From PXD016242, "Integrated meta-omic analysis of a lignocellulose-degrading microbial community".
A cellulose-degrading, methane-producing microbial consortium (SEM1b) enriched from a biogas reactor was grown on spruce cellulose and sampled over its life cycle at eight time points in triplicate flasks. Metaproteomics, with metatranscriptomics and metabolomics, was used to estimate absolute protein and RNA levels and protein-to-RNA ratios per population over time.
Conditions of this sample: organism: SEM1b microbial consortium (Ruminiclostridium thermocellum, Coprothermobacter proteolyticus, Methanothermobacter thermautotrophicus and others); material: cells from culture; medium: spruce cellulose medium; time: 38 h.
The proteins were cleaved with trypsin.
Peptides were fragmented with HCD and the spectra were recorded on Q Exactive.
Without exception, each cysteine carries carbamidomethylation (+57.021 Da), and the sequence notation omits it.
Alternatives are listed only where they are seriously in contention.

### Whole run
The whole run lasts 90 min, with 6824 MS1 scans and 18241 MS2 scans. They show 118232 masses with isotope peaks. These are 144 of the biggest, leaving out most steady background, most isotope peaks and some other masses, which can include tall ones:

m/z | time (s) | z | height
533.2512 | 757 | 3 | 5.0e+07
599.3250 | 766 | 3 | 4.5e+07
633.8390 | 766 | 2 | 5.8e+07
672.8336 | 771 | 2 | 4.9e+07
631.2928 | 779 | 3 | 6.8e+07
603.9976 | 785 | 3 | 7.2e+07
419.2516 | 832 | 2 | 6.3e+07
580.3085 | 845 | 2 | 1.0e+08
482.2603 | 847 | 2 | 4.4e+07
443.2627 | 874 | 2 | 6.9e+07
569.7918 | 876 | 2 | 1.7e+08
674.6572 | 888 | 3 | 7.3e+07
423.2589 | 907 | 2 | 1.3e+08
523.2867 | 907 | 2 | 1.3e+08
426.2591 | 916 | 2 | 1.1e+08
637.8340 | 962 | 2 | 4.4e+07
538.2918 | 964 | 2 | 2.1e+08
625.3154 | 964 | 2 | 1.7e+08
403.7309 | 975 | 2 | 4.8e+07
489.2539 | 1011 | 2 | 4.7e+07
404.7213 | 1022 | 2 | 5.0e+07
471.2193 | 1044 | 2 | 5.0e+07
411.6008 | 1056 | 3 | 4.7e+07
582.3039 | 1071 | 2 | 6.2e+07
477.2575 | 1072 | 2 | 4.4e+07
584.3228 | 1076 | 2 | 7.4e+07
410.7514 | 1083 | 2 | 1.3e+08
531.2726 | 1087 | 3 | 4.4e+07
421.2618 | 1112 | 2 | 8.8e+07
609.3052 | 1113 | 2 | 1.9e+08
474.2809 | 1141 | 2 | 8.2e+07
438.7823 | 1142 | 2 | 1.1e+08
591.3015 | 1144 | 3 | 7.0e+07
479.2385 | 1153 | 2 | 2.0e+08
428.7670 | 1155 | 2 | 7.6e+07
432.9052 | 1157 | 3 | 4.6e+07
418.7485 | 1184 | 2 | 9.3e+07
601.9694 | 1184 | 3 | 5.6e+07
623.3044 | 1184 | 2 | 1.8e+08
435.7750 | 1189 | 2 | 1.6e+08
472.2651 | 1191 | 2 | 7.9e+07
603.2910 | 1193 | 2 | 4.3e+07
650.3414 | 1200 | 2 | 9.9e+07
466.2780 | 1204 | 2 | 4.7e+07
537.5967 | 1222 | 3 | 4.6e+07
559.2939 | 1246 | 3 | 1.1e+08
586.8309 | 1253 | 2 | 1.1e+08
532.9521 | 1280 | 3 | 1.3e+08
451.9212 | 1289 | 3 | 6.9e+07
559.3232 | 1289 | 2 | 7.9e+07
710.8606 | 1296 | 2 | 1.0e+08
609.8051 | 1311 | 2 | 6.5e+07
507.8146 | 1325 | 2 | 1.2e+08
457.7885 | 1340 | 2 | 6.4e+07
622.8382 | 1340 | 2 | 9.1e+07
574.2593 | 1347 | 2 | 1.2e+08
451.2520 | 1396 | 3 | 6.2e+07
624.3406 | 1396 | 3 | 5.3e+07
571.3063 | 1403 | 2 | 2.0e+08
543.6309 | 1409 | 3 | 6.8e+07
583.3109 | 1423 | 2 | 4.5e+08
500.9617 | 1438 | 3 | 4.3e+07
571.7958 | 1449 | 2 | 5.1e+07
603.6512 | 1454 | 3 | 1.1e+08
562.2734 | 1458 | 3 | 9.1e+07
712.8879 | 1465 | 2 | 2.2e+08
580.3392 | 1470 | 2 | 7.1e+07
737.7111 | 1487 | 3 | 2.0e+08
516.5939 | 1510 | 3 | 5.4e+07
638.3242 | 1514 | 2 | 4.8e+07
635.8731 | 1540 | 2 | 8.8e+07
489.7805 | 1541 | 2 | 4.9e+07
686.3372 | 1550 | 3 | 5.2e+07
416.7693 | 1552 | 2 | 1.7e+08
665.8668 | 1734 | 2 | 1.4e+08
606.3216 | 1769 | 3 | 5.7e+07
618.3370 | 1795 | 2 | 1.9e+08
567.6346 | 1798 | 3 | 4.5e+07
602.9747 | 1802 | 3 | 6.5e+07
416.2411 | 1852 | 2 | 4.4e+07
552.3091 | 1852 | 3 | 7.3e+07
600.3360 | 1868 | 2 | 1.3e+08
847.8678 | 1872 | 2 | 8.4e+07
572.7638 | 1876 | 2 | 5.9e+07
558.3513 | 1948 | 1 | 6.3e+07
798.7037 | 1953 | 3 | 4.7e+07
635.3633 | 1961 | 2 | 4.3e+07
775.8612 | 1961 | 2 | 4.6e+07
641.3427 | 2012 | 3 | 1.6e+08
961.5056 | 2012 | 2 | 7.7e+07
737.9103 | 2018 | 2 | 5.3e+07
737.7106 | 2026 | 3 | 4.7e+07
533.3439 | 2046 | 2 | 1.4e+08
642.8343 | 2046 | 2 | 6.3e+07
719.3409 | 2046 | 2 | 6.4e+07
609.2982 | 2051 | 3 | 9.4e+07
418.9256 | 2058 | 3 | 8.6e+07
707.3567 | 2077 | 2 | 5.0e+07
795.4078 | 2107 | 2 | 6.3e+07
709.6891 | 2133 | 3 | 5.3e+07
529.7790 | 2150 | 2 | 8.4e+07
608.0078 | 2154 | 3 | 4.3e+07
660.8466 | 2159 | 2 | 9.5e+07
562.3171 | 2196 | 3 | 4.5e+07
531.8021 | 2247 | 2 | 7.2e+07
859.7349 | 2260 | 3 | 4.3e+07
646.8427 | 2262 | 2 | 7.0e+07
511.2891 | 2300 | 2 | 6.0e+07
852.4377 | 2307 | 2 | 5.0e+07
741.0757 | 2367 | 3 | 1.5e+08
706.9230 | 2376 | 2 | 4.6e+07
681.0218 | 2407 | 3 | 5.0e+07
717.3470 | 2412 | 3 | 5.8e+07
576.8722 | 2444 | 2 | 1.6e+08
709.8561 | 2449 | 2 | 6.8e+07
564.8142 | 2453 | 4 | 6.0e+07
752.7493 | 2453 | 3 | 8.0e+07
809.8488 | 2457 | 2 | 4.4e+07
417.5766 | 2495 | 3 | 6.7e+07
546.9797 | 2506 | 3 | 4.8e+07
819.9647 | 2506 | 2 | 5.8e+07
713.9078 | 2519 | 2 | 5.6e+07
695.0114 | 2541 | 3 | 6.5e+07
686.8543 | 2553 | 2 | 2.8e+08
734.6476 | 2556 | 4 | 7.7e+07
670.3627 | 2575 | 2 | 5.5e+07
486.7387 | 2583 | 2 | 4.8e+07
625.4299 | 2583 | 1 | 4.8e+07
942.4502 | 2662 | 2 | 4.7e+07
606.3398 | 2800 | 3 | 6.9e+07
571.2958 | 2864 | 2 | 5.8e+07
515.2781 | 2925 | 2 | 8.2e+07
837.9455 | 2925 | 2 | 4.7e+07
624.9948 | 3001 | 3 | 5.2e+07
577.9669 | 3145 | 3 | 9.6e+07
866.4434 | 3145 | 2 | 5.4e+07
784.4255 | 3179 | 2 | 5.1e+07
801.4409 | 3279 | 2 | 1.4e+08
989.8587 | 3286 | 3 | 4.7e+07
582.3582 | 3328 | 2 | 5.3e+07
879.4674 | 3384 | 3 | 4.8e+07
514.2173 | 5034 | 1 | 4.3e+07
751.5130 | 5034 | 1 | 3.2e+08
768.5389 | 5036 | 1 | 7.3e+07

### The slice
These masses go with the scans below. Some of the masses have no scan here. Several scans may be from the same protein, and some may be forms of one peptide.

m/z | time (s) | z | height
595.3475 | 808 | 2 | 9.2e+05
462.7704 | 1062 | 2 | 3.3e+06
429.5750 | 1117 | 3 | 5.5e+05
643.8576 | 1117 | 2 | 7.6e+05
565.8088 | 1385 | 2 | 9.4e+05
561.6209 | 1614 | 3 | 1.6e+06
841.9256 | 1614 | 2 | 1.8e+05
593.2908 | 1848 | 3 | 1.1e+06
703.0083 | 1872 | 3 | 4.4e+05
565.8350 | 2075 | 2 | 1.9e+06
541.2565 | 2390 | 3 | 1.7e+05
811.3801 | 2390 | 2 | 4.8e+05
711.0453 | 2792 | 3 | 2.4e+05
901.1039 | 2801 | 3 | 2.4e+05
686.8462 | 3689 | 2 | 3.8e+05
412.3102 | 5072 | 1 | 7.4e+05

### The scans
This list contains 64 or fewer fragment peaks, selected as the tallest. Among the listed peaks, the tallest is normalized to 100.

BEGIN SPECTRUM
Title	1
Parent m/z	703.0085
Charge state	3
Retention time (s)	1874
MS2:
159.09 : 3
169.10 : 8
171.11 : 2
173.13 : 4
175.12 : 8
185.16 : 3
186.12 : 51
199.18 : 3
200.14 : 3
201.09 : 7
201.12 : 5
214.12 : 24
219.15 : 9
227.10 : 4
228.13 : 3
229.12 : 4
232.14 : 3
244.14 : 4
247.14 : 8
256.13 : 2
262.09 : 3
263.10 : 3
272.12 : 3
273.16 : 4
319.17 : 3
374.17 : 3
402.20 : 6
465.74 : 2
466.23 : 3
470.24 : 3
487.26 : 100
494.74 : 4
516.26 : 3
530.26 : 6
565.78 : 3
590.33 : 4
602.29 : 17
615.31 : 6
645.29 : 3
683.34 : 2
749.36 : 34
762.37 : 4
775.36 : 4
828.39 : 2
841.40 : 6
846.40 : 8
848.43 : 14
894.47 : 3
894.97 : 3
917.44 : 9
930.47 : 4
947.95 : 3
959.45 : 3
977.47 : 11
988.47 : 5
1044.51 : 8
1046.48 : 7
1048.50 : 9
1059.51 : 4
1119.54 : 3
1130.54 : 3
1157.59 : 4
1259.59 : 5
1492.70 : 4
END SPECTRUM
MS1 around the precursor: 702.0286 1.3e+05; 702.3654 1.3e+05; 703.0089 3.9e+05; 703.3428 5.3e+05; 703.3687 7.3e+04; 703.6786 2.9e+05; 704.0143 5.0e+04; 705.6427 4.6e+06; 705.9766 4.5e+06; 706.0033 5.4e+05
Explained peaks: internal-PA = 169.10, y_1 = 175.12, a_2 = 186.12, internal-AE = 201.09, internal-EV-CO = 201.12, b_2 = 214.12, internal-VF-CO = 219.15, internal-EP = 227.10, internal-EV = 229.12, y_2 = 232.14, y_5^2+ = 244.14, internal-VF = 247.14, internal-PAS = 256.13, internal-FD = 263.10, internal-AAE = 272.12, a_3 = 273.16, y_3 = 319.17, internal-PEF = 374.17, internal-SGKE = 402.20, y_5-NH3 = 470.24, y_5 = 487.26, b_9^2+ = 494.74, b_10^2+ = 530.26, b_11^2+ = 565.78, y_6 = 602.29, b_6 = 615.31, internal-PEFAAE = 645.29, y_7 = 749.36, b_8 = 841.40, y_8 = 848.43, y_9-H2O = 959.45, y_9 = 977.47, b_9 = 988.47, y_10 = 1048.50, b_10 = 1059.51, y_11 = 1119.54, b_11 = 1130.54, b_12 = 1259.59, y_14 = 1492.70
Interpretation: NVSGKEPEFAAEVFDPASGR, almost certain
Source protein: Aldose 1-epimerase (mro, L7VMZ9, Thermoclostridium stercorarium)

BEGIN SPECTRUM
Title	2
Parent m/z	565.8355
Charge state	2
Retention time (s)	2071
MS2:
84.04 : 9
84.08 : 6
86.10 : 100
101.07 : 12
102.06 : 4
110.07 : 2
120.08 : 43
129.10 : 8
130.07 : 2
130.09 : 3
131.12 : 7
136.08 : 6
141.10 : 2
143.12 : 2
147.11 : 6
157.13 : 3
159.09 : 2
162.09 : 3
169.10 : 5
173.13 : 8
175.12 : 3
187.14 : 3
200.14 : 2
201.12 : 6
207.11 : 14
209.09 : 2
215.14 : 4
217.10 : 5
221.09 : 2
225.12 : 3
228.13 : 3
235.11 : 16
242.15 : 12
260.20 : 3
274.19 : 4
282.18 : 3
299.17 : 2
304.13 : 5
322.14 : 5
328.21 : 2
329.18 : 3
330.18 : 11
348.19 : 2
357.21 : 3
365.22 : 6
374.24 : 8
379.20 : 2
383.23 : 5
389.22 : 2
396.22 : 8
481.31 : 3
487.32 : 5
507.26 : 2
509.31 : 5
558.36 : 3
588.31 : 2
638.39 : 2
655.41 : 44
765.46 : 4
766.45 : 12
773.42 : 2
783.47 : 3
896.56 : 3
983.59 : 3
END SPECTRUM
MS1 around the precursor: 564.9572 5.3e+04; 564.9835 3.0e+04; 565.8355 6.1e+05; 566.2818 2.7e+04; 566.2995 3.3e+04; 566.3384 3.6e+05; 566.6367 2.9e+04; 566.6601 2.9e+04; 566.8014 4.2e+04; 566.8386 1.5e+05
Explained peaks: imm Q-NH3 = 84.04, imm K-NH3 = 84.08, imm L/I = 86.10, imm Q = 101.07, imm F = 120.08, y_1-H2O = 129.10, y_1-NH3 = 130.09, internal-PA-CO = 141.10, y_1 = 147.11, internal-PA = 169.10, internal-SI-CO = 173.13, internal-LN-CO = 200.14, internal-SI = 201.12, a_2 = 207.11, b_2-H2O = 217.10, internal-LN = 228.13, b_2 = 235.11, internal-IQ = 242.15, y_2 = 260.20, internal-PAL = 282.18, internal-ALN = 299.17, y_6^2+ = 328.21, internal-SIQ = 329.18, b_3-H2O = 330.18, b_3 = 348.19, y_3-NH3 = 357.21, y_3 = 374.24, internal-PALN = 396.22, y_4 = 487.32, internal-PALNL = 509.31, y_5 = 558.36, y_6-NH3 = 638.39, y_6 = 655.41, y_7-NH3 = 766.45, y_7 = 783.47, y_8 = 896.56, y_9 = 983.59
Interpretation: FSIQPALNLK, almost certain
Source protein: Alcohol dehydrogenase, zinc-binding domain protein (Cst_c08620, L7VN12, Thermoclostridium stercorarium)

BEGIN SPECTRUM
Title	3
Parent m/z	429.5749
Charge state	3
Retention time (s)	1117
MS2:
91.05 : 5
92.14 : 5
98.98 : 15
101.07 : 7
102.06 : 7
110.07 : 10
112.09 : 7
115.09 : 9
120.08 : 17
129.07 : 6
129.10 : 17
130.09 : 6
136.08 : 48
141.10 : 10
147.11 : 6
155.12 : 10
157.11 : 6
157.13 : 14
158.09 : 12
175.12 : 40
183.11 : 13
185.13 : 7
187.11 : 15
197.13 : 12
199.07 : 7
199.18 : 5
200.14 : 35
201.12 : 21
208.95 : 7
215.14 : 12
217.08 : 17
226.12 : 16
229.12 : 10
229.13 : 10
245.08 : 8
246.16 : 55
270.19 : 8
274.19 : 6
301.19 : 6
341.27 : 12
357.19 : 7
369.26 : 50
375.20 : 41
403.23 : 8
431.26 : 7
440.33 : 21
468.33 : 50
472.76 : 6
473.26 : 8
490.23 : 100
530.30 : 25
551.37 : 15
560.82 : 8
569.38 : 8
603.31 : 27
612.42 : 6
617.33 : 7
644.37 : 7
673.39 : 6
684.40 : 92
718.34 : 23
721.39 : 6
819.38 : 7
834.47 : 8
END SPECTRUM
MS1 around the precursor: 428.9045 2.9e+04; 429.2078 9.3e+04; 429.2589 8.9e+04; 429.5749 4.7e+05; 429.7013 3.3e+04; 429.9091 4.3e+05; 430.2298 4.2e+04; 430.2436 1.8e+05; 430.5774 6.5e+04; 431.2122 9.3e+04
Explained peaks: imm E = 102.06, imm R-NH3 = 112.09, y_1-H2O = 157.11, y_1-NH3 = 158.09, y_1 = 175.12, internal-VT-H2O = 183.11, internal-TD-H2O = 199.07, internal-VT = 201.12, internal-TD = 217.08, internal-DI = 229.12, y_2-NH3 = 229.13, internal-DE = 245.08, y_2 = 246.16, b_2 = 270.19, a_3 = 341.27, y_3-H2O = 357.19, b_3 = 369.26, y_3 = 375.20, a_4 = 440.33, b_4 = 468.33, y_4 = 490.23, b_5-H2O = 551.37, b_5 = 569.38, y_5 = 603.31, b_6 = 684.40, y_6 = 718.34, y_7 = 819.38
Interpretation: RLVVTDIDEAR, almost certain
Source protein: Alcohol dehydrogenase, zinc-binding domain protein (Cst_c08620, L7VN12, Thermoclostridium stercorarium)

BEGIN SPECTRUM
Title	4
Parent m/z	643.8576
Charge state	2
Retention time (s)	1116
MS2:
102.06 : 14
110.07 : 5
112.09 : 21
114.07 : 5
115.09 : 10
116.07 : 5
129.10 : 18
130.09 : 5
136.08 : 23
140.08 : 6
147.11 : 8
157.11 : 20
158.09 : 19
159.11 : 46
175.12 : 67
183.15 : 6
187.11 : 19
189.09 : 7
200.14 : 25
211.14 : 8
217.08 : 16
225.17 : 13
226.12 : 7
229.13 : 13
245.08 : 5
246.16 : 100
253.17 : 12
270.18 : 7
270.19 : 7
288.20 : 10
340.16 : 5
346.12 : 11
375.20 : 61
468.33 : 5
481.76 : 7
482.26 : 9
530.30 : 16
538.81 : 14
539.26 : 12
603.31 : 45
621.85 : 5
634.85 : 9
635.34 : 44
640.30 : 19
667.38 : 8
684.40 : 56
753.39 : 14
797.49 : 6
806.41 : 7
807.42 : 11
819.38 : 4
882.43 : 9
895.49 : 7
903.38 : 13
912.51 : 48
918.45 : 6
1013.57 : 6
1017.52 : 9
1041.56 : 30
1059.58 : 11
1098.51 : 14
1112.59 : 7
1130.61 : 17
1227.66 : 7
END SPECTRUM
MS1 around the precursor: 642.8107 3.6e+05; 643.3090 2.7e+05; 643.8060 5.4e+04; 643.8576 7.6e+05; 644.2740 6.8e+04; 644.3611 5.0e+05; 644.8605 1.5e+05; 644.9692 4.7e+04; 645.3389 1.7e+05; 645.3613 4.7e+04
The same neutral mass as scan 3, at another charge and at about the same time. The peaks in common include scan 3's b_2, b_4, b_6, y_1, y_2, y_3, y_5 and y_7.
Explained peaks: imm E = 102.06, imm R-NH3 = 112.09, y_1-H2O = 157.11, y_1-NH3 = 158.09, y_1 = 175.12, internal-TD-CO = 189.09, internal-TD = 217.08, y_2-NH3 = 229.13, internal-DE = 245.08, y_2 = 246.16, b_2-NH3 = 253.17, b_2 = 270.19, y_3 = 375.20, b_4 = 468.33, y_5 = 603.31, parent-H2O^2+ = 634.85, parent-NH3^2+ = 635.34, b_6-NH3 = 667.38, b_6 = 684.40, b_7 = 797.49, y_7 = 819.38, b_8-NH3 = 895.49, b_8 = 912.51, y_8 = 918.45, a_9 = 1013.57, y_9 = 1017.52, b_9 = 1041.56, b_10 = 1112.59, y_10 = 1130.61
Interpretation: RLVVTDIDEAR, almost certain
Source protein: Alcohol dehydrogenase, zinc-binding domain protein (Cst_c08620, L7VN12, Thermoclostridium stercorarium)

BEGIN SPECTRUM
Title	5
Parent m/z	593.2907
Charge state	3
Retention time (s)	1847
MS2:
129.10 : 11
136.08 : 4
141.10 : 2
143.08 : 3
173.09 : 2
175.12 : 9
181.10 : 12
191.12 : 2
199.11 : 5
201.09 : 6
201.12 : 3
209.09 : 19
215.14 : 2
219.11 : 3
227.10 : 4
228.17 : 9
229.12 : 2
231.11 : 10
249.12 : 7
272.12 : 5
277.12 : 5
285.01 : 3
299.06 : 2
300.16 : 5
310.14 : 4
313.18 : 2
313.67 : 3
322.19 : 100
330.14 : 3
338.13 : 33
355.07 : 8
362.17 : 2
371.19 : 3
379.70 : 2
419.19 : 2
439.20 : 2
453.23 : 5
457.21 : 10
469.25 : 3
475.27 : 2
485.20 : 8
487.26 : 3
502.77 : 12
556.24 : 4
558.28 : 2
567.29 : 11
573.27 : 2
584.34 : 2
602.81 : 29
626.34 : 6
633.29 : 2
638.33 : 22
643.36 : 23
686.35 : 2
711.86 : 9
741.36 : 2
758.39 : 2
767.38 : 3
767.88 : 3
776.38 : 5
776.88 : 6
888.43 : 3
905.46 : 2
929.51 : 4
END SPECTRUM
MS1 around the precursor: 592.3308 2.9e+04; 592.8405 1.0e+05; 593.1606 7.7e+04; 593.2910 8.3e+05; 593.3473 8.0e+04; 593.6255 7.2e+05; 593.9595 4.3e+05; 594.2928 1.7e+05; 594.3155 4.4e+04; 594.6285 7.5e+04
Explained peaks: internal-AA = 143.08, internal-AE-CO = 173.09, y_1 = 175.12, internal-FA-CO = 191.12, a_2 = 199.11, internal-AE = 201.09, internal-EV-CO = 201.12, b_2-H2O = 209.09, internal-FA = 219.11, b_2 = 227.10, internal-EV = 229.12, internal-EF-CO = 249.12, internal-AAE = 272.12, internal-EF = 277.12, internal-AEV = 300.16, y_6-H2O^2+ = 313.18, y_6-NH3^2+ = 313.67, y_6^2+ = 322.19, b_3-H2O = 338.13, internal-VFD = 362.17, internal-AAEV = 371.19, y_7^2+ = 379.70, internal-EFAA = 419.19, y_8^2+ = 453.23, internal-PASGR = 469.25, y_4 = 475.27, b_4-H2O = 485.20, y_9^2+ = 502.77, b_5-H2O = 556.24, y_10-H2O^2+ = 558.28, y_10^2+ = 567.29, y_11^2+ = 602.81, y_6-NH3 = 626.34, y_12^2+ = 638.33, y_6 = 643.36, y_13^2+ = 711.86, y_7-NH3 = 741.36, y_7 = 758.39, y_14-H2O^2+ = 767.38, y_14-H2O^2+ isotope = 767.88, y_14^2+ = 776.38, y_14^2+ isotope = 776.88, y_8-NH3 = 888.43, y_8 = 905.46
Interpretation: EPEFAAEVFDPASGRR, almost certain
Source protein: Aldose 1-epimerase (mro, L7VMZ9, Thermoclostridium stercorarium)

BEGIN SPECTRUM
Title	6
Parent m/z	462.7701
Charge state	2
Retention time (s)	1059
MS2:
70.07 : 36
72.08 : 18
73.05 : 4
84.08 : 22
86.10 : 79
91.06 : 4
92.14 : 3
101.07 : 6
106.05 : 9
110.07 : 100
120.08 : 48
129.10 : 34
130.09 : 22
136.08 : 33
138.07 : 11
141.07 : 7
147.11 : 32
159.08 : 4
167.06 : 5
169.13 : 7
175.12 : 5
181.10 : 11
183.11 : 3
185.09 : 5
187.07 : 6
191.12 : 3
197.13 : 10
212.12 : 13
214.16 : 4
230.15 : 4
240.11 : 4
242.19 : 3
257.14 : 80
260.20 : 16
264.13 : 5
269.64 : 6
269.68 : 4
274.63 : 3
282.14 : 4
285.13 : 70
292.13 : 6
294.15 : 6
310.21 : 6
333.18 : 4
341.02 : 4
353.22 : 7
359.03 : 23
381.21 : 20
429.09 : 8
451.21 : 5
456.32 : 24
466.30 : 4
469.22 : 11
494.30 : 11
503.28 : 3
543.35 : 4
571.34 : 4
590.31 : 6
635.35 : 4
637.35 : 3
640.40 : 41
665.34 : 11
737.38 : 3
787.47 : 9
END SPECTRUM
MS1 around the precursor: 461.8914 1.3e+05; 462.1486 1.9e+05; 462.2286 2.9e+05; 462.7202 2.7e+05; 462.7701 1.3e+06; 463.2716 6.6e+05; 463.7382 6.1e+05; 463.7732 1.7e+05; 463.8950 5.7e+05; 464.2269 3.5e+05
Explained peaks: imm P = 70.07, imm V = 72.08, imm K-NH3 = 84.08, imm L/I = 86.10, imm H = 110.07, imm F = 120.08, y_1-H2O = 129.10, y_1-NH3 = 130.09, y_1 = 147.11, internal-PV-CO = 169.13, internal-PS = 185.09, internal-PV = 197.13, y_2-H2O = 242.19, a_2 = 257.14, y_2 = 260.20, internal-PSP-H2O = 264.13, b_5-H2O^2+ = 274.63, internal-PSP = 282.14, b_2 = 285.13, internal-PVL = 310.21, b_6^2+ = 333.18, internal-PSPV = 381.21, b_4-H2O = 451.21, y_4 = 456.32, b_4 = 469.22, internal-PSPVL = 494.30, y_5 = 543.35, a_6 = 637.35, y_6 = 640.40, b_6 = 665.34, y_7 = 787.47
Interpretation: HFPSPVLK, almost certain
Source protein: Aldose 1-epimerase (mro, L7VMZ9, Thermoclostridium stercorarium)

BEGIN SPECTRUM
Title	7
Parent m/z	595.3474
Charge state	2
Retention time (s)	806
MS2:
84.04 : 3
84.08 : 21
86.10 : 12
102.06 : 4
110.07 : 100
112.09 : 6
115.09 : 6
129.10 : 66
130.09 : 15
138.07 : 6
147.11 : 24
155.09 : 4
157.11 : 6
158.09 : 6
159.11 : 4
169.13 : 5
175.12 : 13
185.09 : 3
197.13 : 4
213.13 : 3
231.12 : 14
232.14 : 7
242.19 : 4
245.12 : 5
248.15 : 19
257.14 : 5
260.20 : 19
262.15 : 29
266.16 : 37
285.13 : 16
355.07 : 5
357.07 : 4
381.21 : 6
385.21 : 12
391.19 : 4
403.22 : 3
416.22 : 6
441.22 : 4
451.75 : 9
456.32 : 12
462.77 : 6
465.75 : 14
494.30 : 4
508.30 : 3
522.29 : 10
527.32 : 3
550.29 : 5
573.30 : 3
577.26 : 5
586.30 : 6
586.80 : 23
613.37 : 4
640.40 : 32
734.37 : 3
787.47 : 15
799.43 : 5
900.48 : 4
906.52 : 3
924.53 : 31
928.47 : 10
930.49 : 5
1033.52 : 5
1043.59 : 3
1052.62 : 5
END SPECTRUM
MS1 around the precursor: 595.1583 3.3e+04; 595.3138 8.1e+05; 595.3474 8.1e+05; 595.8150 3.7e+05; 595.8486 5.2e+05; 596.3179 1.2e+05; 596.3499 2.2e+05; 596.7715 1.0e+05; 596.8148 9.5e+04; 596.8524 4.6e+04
Relative to scan 6, the neutral mass is about 265.15 Da heavier. The peaks in common include scan 6's y_1, y_2, y_4, y_6 and y_7. Shifted by that mass, divided by the ion's charge: scan 6's b_2 to 550.29 (b_4 here), b_4 to 734.37 (b_6 here), b_6 to 930.49 (b_8 here), b_6^2+ to 465.75 (b_8^2+ here).
Explained peaks: imm K-NH3 = 84.08, imm L/I = 86.10, imm H = 110.07, y_1-H2O = 129.10, y_1-NH3 = 130.09, y_1 = 147.11, internal-PV-CO = 169.13, internal-PS = 185.09, internal-PV = 197.13, y_2-H2O = 242.19, b_2-H2O = 248.15, internal-HF-CO = 257.14, y_2 = 260.20, b_2 = 266.16, internal-HF = 285.13, internal-PSPV = 381.21, b_3-H2O = 385.21, b_3 = 403.22, b_7^2+ = 416.22, y_4 = 456.32, y_8^2+ = 462.77, b_8^2+ = 465.75, internal-PSPVL = 494.30, b_9^2+ = 522.29, b_4 = 550.29, y_6 = 640.40, b_6 = 734.37, y_7 = 787.47, y_8-H2O = 906.52, y_8 = 924.53, b_8 = 930.49, b_9 = 1043.59, y_9 = 1052.62
Interpretation: HKHFPSPVLK, almost certain
Source protein: Aldose 1-epimerase (mro, L7VMZ9, Thermoclostridium stercorarium)

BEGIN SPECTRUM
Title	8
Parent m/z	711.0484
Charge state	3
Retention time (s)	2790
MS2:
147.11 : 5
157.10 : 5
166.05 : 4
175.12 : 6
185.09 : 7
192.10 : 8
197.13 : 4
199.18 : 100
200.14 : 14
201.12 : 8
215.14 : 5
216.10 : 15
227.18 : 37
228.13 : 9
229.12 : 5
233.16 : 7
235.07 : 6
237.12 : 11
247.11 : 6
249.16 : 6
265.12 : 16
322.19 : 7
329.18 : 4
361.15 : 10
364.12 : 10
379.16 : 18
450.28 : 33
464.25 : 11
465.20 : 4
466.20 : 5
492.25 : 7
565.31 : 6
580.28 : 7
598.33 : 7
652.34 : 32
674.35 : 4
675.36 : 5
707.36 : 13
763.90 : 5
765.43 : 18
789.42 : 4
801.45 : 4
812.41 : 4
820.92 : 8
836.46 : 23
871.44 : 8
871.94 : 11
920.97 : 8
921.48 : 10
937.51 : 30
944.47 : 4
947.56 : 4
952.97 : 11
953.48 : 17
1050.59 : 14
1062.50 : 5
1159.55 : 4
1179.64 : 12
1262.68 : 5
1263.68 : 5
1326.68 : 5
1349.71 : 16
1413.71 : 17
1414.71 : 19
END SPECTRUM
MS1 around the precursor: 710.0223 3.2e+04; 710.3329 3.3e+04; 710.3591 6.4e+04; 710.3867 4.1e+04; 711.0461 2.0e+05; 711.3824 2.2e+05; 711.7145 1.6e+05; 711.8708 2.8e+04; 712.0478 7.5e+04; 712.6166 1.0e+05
Explained peaks: y_1 = 147.11, internal-LT-H2O = 197.13, a_2 = 199.18, internal-NI-CO = 200.14, internal-IS = 201.12, internal-LT = 215.14, internal-TN = 216.10, b_2 = 227.18, internal-NI = 228.13, internal-SM(+15.99) = 235.07, internal-YT-CO = 237.12, internal-YT-H2O = 247.11, internal-YT = 265.12, internal-TNI = 329.18, internal-YTN-H2O = 361.15, internal-SM(+15.99)E = 364.12, internal-YTN = 379.16, y_3 = 450.28, internal-IYTN = 492.25, y_4 = 565.31, y_5 = 652.34, y_12-CH4SO^2+ = 675.36, y_12^2+ = 707.36, y_13^2+ = 763.90, y_6 = 765.43, y_14-NH3^2+ = 812.41, y_14^2+ = 820.92, y_7 = 836.46, y_15^2+ = 871.44, y_15^2+ isotope = 871.94, y_16-CH4SO^2+ = 920.97, y_16-CH4SO^2+ isotope = 921.48, y_8 = 937.51, y_16-NH3^2+ = 944.47, y_16^2+ = 952.97, y_16^2+ isotope = 953.48, y_9 = 1050.59, y_10 = 1179.64, y_11-CH4SO = 1262.68, y_11-CH4SO isotope = 1263.68, y_11 = 1326.68, y_12-CH4SO = 1349.71, y_12 = 1413.71, y_12 isotope = 1414.71
Interpretation: LIYTNISM(+15.99)ELTAISDFRK, highly likely
Source protein: Alcohol dehydrogenase, zinc-binding domain protein (Cst_c08620, L7VN12, Thermoclostridium stercorarium)

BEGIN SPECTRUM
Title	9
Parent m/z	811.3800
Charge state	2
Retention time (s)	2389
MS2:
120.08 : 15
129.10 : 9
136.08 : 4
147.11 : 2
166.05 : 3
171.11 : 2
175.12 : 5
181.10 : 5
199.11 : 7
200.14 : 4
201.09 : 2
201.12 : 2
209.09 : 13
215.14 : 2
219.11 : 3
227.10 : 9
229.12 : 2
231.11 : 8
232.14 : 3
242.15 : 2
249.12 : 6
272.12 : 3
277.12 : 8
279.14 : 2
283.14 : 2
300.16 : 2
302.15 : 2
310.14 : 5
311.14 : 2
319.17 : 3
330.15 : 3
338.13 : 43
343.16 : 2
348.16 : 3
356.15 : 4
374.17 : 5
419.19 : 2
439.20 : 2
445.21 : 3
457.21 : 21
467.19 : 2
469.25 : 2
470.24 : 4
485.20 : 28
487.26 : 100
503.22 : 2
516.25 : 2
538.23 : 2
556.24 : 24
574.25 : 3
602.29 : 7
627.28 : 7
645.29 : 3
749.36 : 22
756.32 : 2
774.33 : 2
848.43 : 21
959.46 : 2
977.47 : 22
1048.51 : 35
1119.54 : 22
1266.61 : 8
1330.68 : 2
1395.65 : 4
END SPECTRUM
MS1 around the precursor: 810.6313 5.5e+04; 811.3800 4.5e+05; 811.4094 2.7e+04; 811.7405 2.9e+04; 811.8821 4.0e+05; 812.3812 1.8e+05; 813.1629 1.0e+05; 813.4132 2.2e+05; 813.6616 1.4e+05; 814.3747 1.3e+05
Against scan 5, the neutral mass is about 156.10 Da lighter. Shared peaks include scan 5's b_2 and y_1. Moved by the same mass: scan 5's y_4 to 319.17 (y_3 here), y_6 to 487.26 (y_5 here), y_7 to 602.29 (y_6 here), y_8 to 749.36 (y_7 here).
Explained peaks: imm F = 120.08, y_1 = 175.12, a_2 = 199.11, internal-AE = 201.09, internal-EV-CO = 201.12, b_2-H2O = 209.09, internal-FA = 219.11, b_2 = 227.10, internal-EV = 229.12, y_2 = 232.14, internal-EF-CO = 249.12, internal-AAE = 272.12, internal-EF = 277.12, internal-AEV = 300.16, y_3-NH3 = 302.15, y_3 = 319.17, internal-EFA-H2O = 330.15, b_3-H2O = 338.13, internal-EFA = 348.16, b_3 = 356.15, internal-PEF = 374.17, internal-EFAA = 419.19, internal-PEFA = 445.21, y_5-H2O = 469.25, y_5-NH3 = 470.24, b_4-H2O = 485.20, y_5 = 487.26, b_4 = 503.22, y_10-NH3^2+ = 516.25, b_5-H2O = 556.24, b_5 = 574.25, y_6 = 602.29, b_6-H2O = 627.28, b_6 = 645.29, y_7 = 749.36, b_7-H2O = 756.32, b_7 = 774.33, y_8 = 848.43, y_9-H2O = 959.46, y_9 = 977.47, y_10 = 1048.51, y_11 = 1119.54, y_12 = 1266.61, y_13 = 1395.65
Interpretation: EPEFAAEVFDPASGR, almost certain
Source protein: Aldose 1-epimerase (mro, L7VMZ9, Thermoclostridium stercorarium)

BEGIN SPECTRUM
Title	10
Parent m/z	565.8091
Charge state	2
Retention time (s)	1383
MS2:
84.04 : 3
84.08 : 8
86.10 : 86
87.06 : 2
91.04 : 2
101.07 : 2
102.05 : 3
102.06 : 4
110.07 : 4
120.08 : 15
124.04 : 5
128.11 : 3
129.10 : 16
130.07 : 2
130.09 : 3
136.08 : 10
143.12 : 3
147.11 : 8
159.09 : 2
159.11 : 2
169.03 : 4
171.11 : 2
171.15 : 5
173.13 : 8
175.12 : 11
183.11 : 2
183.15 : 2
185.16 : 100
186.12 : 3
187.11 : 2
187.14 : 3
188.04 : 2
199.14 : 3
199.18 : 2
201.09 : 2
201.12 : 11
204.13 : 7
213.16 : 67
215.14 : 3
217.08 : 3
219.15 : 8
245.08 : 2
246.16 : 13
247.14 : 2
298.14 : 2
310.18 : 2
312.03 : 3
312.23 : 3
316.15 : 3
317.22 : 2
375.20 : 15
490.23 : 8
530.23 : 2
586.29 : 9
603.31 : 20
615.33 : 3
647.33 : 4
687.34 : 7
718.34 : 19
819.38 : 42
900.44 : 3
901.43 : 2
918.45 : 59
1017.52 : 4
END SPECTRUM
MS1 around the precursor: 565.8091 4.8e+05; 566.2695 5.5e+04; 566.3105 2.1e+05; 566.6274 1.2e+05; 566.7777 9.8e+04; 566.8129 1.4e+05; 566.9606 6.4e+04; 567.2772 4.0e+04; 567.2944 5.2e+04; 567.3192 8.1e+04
Compared with scan 4, the neutral mass is about 156.10 Da lighter. The peaks in common include scan 4's y_1, y_2, y_3, y_5, y_7, y_8 and y_9. Shifted by that mass: scan 4's b_4 to 312.23 (b_3 here).
Explained peaks: imm E-H2O = 84.04, imm L/I = 86.10, imm E = 102.06, internal-VV-CO = 171.15, internal-VT-CO = 173.13, y_1 = 175.12, internal-VT-H2O = 183.11, a_2 = 185.16, internal-VV = 199.14, internal-EA = 201.09, internal-VT = 201.12, b_2 = 213.16, internal-TD = 217.08, internal-DE = 245.08, y_2 = 246.16, internal-VTD-H2O = 298.14, b_3 = 312.23, internal-VTD = 316.15, y_3 = 375.20, y_4 = 490.23, y_5 = 603.31, y_6 = 718.34, y_7 = 819.38, y_8-H2O = 900.44, y_8-NH3 = 901.43, y_8 = 918.45, y_9 = 1017.52
Interpretation: LVVTDIDEAR, almost certain
Source protein: Alcohol dehydrogenase, zinc-binding domain protein (Cst_c08620, L7VN12, Thermoclostridium stercorarium)

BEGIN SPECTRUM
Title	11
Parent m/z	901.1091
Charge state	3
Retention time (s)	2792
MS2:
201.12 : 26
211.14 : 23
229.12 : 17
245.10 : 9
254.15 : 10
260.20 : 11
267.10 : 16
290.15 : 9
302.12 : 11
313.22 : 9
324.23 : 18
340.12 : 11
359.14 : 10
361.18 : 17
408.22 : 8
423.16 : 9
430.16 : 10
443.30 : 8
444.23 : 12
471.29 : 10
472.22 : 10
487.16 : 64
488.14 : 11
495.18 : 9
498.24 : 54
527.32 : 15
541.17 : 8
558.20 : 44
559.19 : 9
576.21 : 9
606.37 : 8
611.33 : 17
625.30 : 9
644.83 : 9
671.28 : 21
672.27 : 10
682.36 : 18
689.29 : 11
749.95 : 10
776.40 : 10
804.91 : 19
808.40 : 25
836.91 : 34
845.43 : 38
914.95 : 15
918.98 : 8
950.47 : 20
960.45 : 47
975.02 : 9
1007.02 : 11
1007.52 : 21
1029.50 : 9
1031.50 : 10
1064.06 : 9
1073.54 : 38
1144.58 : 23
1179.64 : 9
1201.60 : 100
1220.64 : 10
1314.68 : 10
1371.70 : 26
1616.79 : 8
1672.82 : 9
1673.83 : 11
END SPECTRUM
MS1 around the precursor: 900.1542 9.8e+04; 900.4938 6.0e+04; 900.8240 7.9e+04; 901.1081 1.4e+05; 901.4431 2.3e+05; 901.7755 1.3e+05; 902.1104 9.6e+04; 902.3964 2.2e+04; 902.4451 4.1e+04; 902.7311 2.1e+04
Explained peaks: internal-ID-CO = 201.12, internal-ID = 229.12, internal-PM(+15.99) = 245.10, internal-VGP = 254.15, y_2 = 290.15, internal-GPM(+15.99) = 302.12, b_4-H2O = 340.12, internal-GPM(+15.99)G = 359.14, y_3 = 361.18, internal-PM(+15.99)GLG = 472.22, b_5-H2O = 487.16, b_5-NH3 = 488.14, y_4 = 498.24, b_6-H2O = 558.20, b_6-NH3 = 559.19, b_6 = 576.21, y_5 = 611.33, b_7-CH4SO = 625.30, b_7-H2O = 671.28, b_7-NH3 = 672.27, y_6 = 682.36, b_7 = 689.29, y_15-CH4SO^2+ = 776.40, y_16-CH4SO^2+ = 804.91, y_15^2+ = 808.40, y_16^2+ = 836.91, y_7 = 845.43, y_18^2+ = 914.95, y_19^2+ = 950.47, y_8 = 960.45, y_20-CH4SO^2+ = 975.02, y_20^2+ = 1007.02, y_20^2+ isotope = 1007.52, b_11 = 1029.50, y_9 = 1073.54, y_10 = 1144.58, y_11 = 1201.60, y_12 = 1314.68, y_13 = 1371.70, y_16 = 1672.82, y_16 isotope = 1673.83
Interpretation: EGGNM(+15.99)AILAGVGPM(+15.99)GLGAIDYALHADR, almost certain
Source protein: Alcohol dehydrogenase, zinc-binding domain protein (Cst_c08620, L7VN12, Thermoclostridium stercorarium)

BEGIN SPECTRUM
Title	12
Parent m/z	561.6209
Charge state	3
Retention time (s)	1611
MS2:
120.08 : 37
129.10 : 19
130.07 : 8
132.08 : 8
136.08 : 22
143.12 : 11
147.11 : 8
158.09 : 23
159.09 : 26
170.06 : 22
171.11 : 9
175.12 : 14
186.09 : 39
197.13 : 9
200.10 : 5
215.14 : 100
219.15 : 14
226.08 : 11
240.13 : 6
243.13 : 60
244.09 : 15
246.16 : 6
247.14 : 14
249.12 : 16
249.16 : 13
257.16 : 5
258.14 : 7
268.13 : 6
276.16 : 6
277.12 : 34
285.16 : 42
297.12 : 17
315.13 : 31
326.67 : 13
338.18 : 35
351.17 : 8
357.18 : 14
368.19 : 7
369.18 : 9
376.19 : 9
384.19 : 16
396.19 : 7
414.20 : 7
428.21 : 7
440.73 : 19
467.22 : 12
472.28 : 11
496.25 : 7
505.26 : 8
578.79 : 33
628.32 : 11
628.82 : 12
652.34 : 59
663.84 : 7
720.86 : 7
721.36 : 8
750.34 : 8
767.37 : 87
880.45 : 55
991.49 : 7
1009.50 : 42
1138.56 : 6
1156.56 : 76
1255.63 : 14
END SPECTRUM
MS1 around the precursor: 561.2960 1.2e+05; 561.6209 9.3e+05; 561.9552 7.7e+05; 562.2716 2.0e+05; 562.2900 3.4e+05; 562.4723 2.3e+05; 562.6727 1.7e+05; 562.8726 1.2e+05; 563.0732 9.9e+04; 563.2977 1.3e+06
Explained peaks: imm F = 120.08, imm Y = 136.08, internal-AV-CO = 143.12, y_1-NH3 = 158.09, internal-AV = 171.11, y_1 = 175.12, internal-NA = 186.09, a_2 = 215.14, internal-VF-CO = 219.15, internal-EN-H2O = 226.08, internal-KE-H2O = 240.13, b_2 = 243.13, internal-EN = 244.09, internal-VF = 247.14, internal-FE-CO = 249.12, internal-KE = 258.14, internal-FE = 277.12, internal-NAV = 285.16, internal-ENA-H2O = 297.12, internal-ENA = 315.13, y_5^2+ = 326.67, y_2 = 338.18, b_3 = 357.18, internal-VFE = 376.19, y_6^2+ = 384.19, internal-ENAV = 414.20, b_4 = 428.21, y_7^2+ = 440.73, y_3 = 467.22, y_8-H2O^2+ = 496.25, y_8^2+ = 505.26, y_9^2+ = 578.79, y_10^2+ = 628.32, y_10^2+ isotope = 628.82, y_5 = 652.34, y_11^2+ = 663.84, y_12^2+ = 720.86, y_12^2+ isotope = 721.36, y_6-NH3 = 750.34, y_6 = 767.37, y_7 = 880.45, y_8-H2O = 991.49, y_8 = 1009.50, y_9-H2O = 1138.56, y_9 = 1156.56, y_10 = 1255.63
Interpretation: IENAVFELN(+0.98)GKEYR, almost certain
Source protein: Aldose 1-epimerase (mro, L7VMZ9, Thermoclostridium stercorarium)

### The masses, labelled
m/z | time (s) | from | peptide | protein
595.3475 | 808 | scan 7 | HKHFPSPVLK | mro
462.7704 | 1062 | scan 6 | HFPSPVLK | mro
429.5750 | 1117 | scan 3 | RLVVTDIDEAR | Alcohol dehydrogenase, zinc-binding domain protein (L7VN12)
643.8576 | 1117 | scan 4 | RLVVTDIDEAR | Alcohol dehydrogenase, zinc-binding domain protein (L7VN12)
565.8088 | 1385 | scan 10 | LVVTDIDEAR | Alcohol dehydrogenase, zinc-binding domain protein (L7VN12)
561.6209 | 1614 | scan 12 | IENAVFELN(+0.98)GKEYR | mro
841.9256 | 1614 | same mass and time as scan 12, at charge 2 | IENAVFELN(+0.98)GKEYR | mro
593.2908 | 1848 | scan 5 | EPEFAAEVFDPASGRR | mro
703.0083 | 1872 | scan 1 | NVSGKEPEFAAEVFDPASGR | mro
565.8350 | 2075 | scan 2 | FSIQPALNLK | Alcohol dehydrogenase, zinc-binding domain protein (L7VN12)
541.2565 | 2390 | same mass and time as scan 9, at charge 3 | EPEFAAEVFDPASGR | mro
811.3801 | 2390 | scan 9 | EPEFAAEVFDPASGR | mro
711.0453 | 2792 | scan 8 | LIYTNISM(+15.99)ELTAISDFRK | Alcohol dehydrogenase, zinc-binding domain protein (L7VN12)
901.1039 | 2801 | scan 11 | EGGNM(+15.99)AILAGVGPM(+15.99)GLGAIDYALHADR | Alcohol dehydrogenase, zinc-binding domain protein (L7VN12)
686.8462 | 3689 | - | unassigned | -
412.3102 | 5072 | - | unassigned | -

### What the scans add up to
- Scans 1, 5, 6, 7, 9 and 12: 6 peptides of Aldose 1-epimerase (mro, L7VMZ9, Thermoclostridium stercorarium). These scans cover residues 79-92, 252-272 and 320-329 of its 343 residues.
- Scans 2, 3, 4, 8, 10 and 11: 5 peptides of Alcohol dehydrogenase, zinc-binding domain protein (Cst_c08620, L7VN12, Thermoclostridium stercorarium). These scans cover residues 91-100, 176-202, 206-216 and 367-384 of its 421 residues.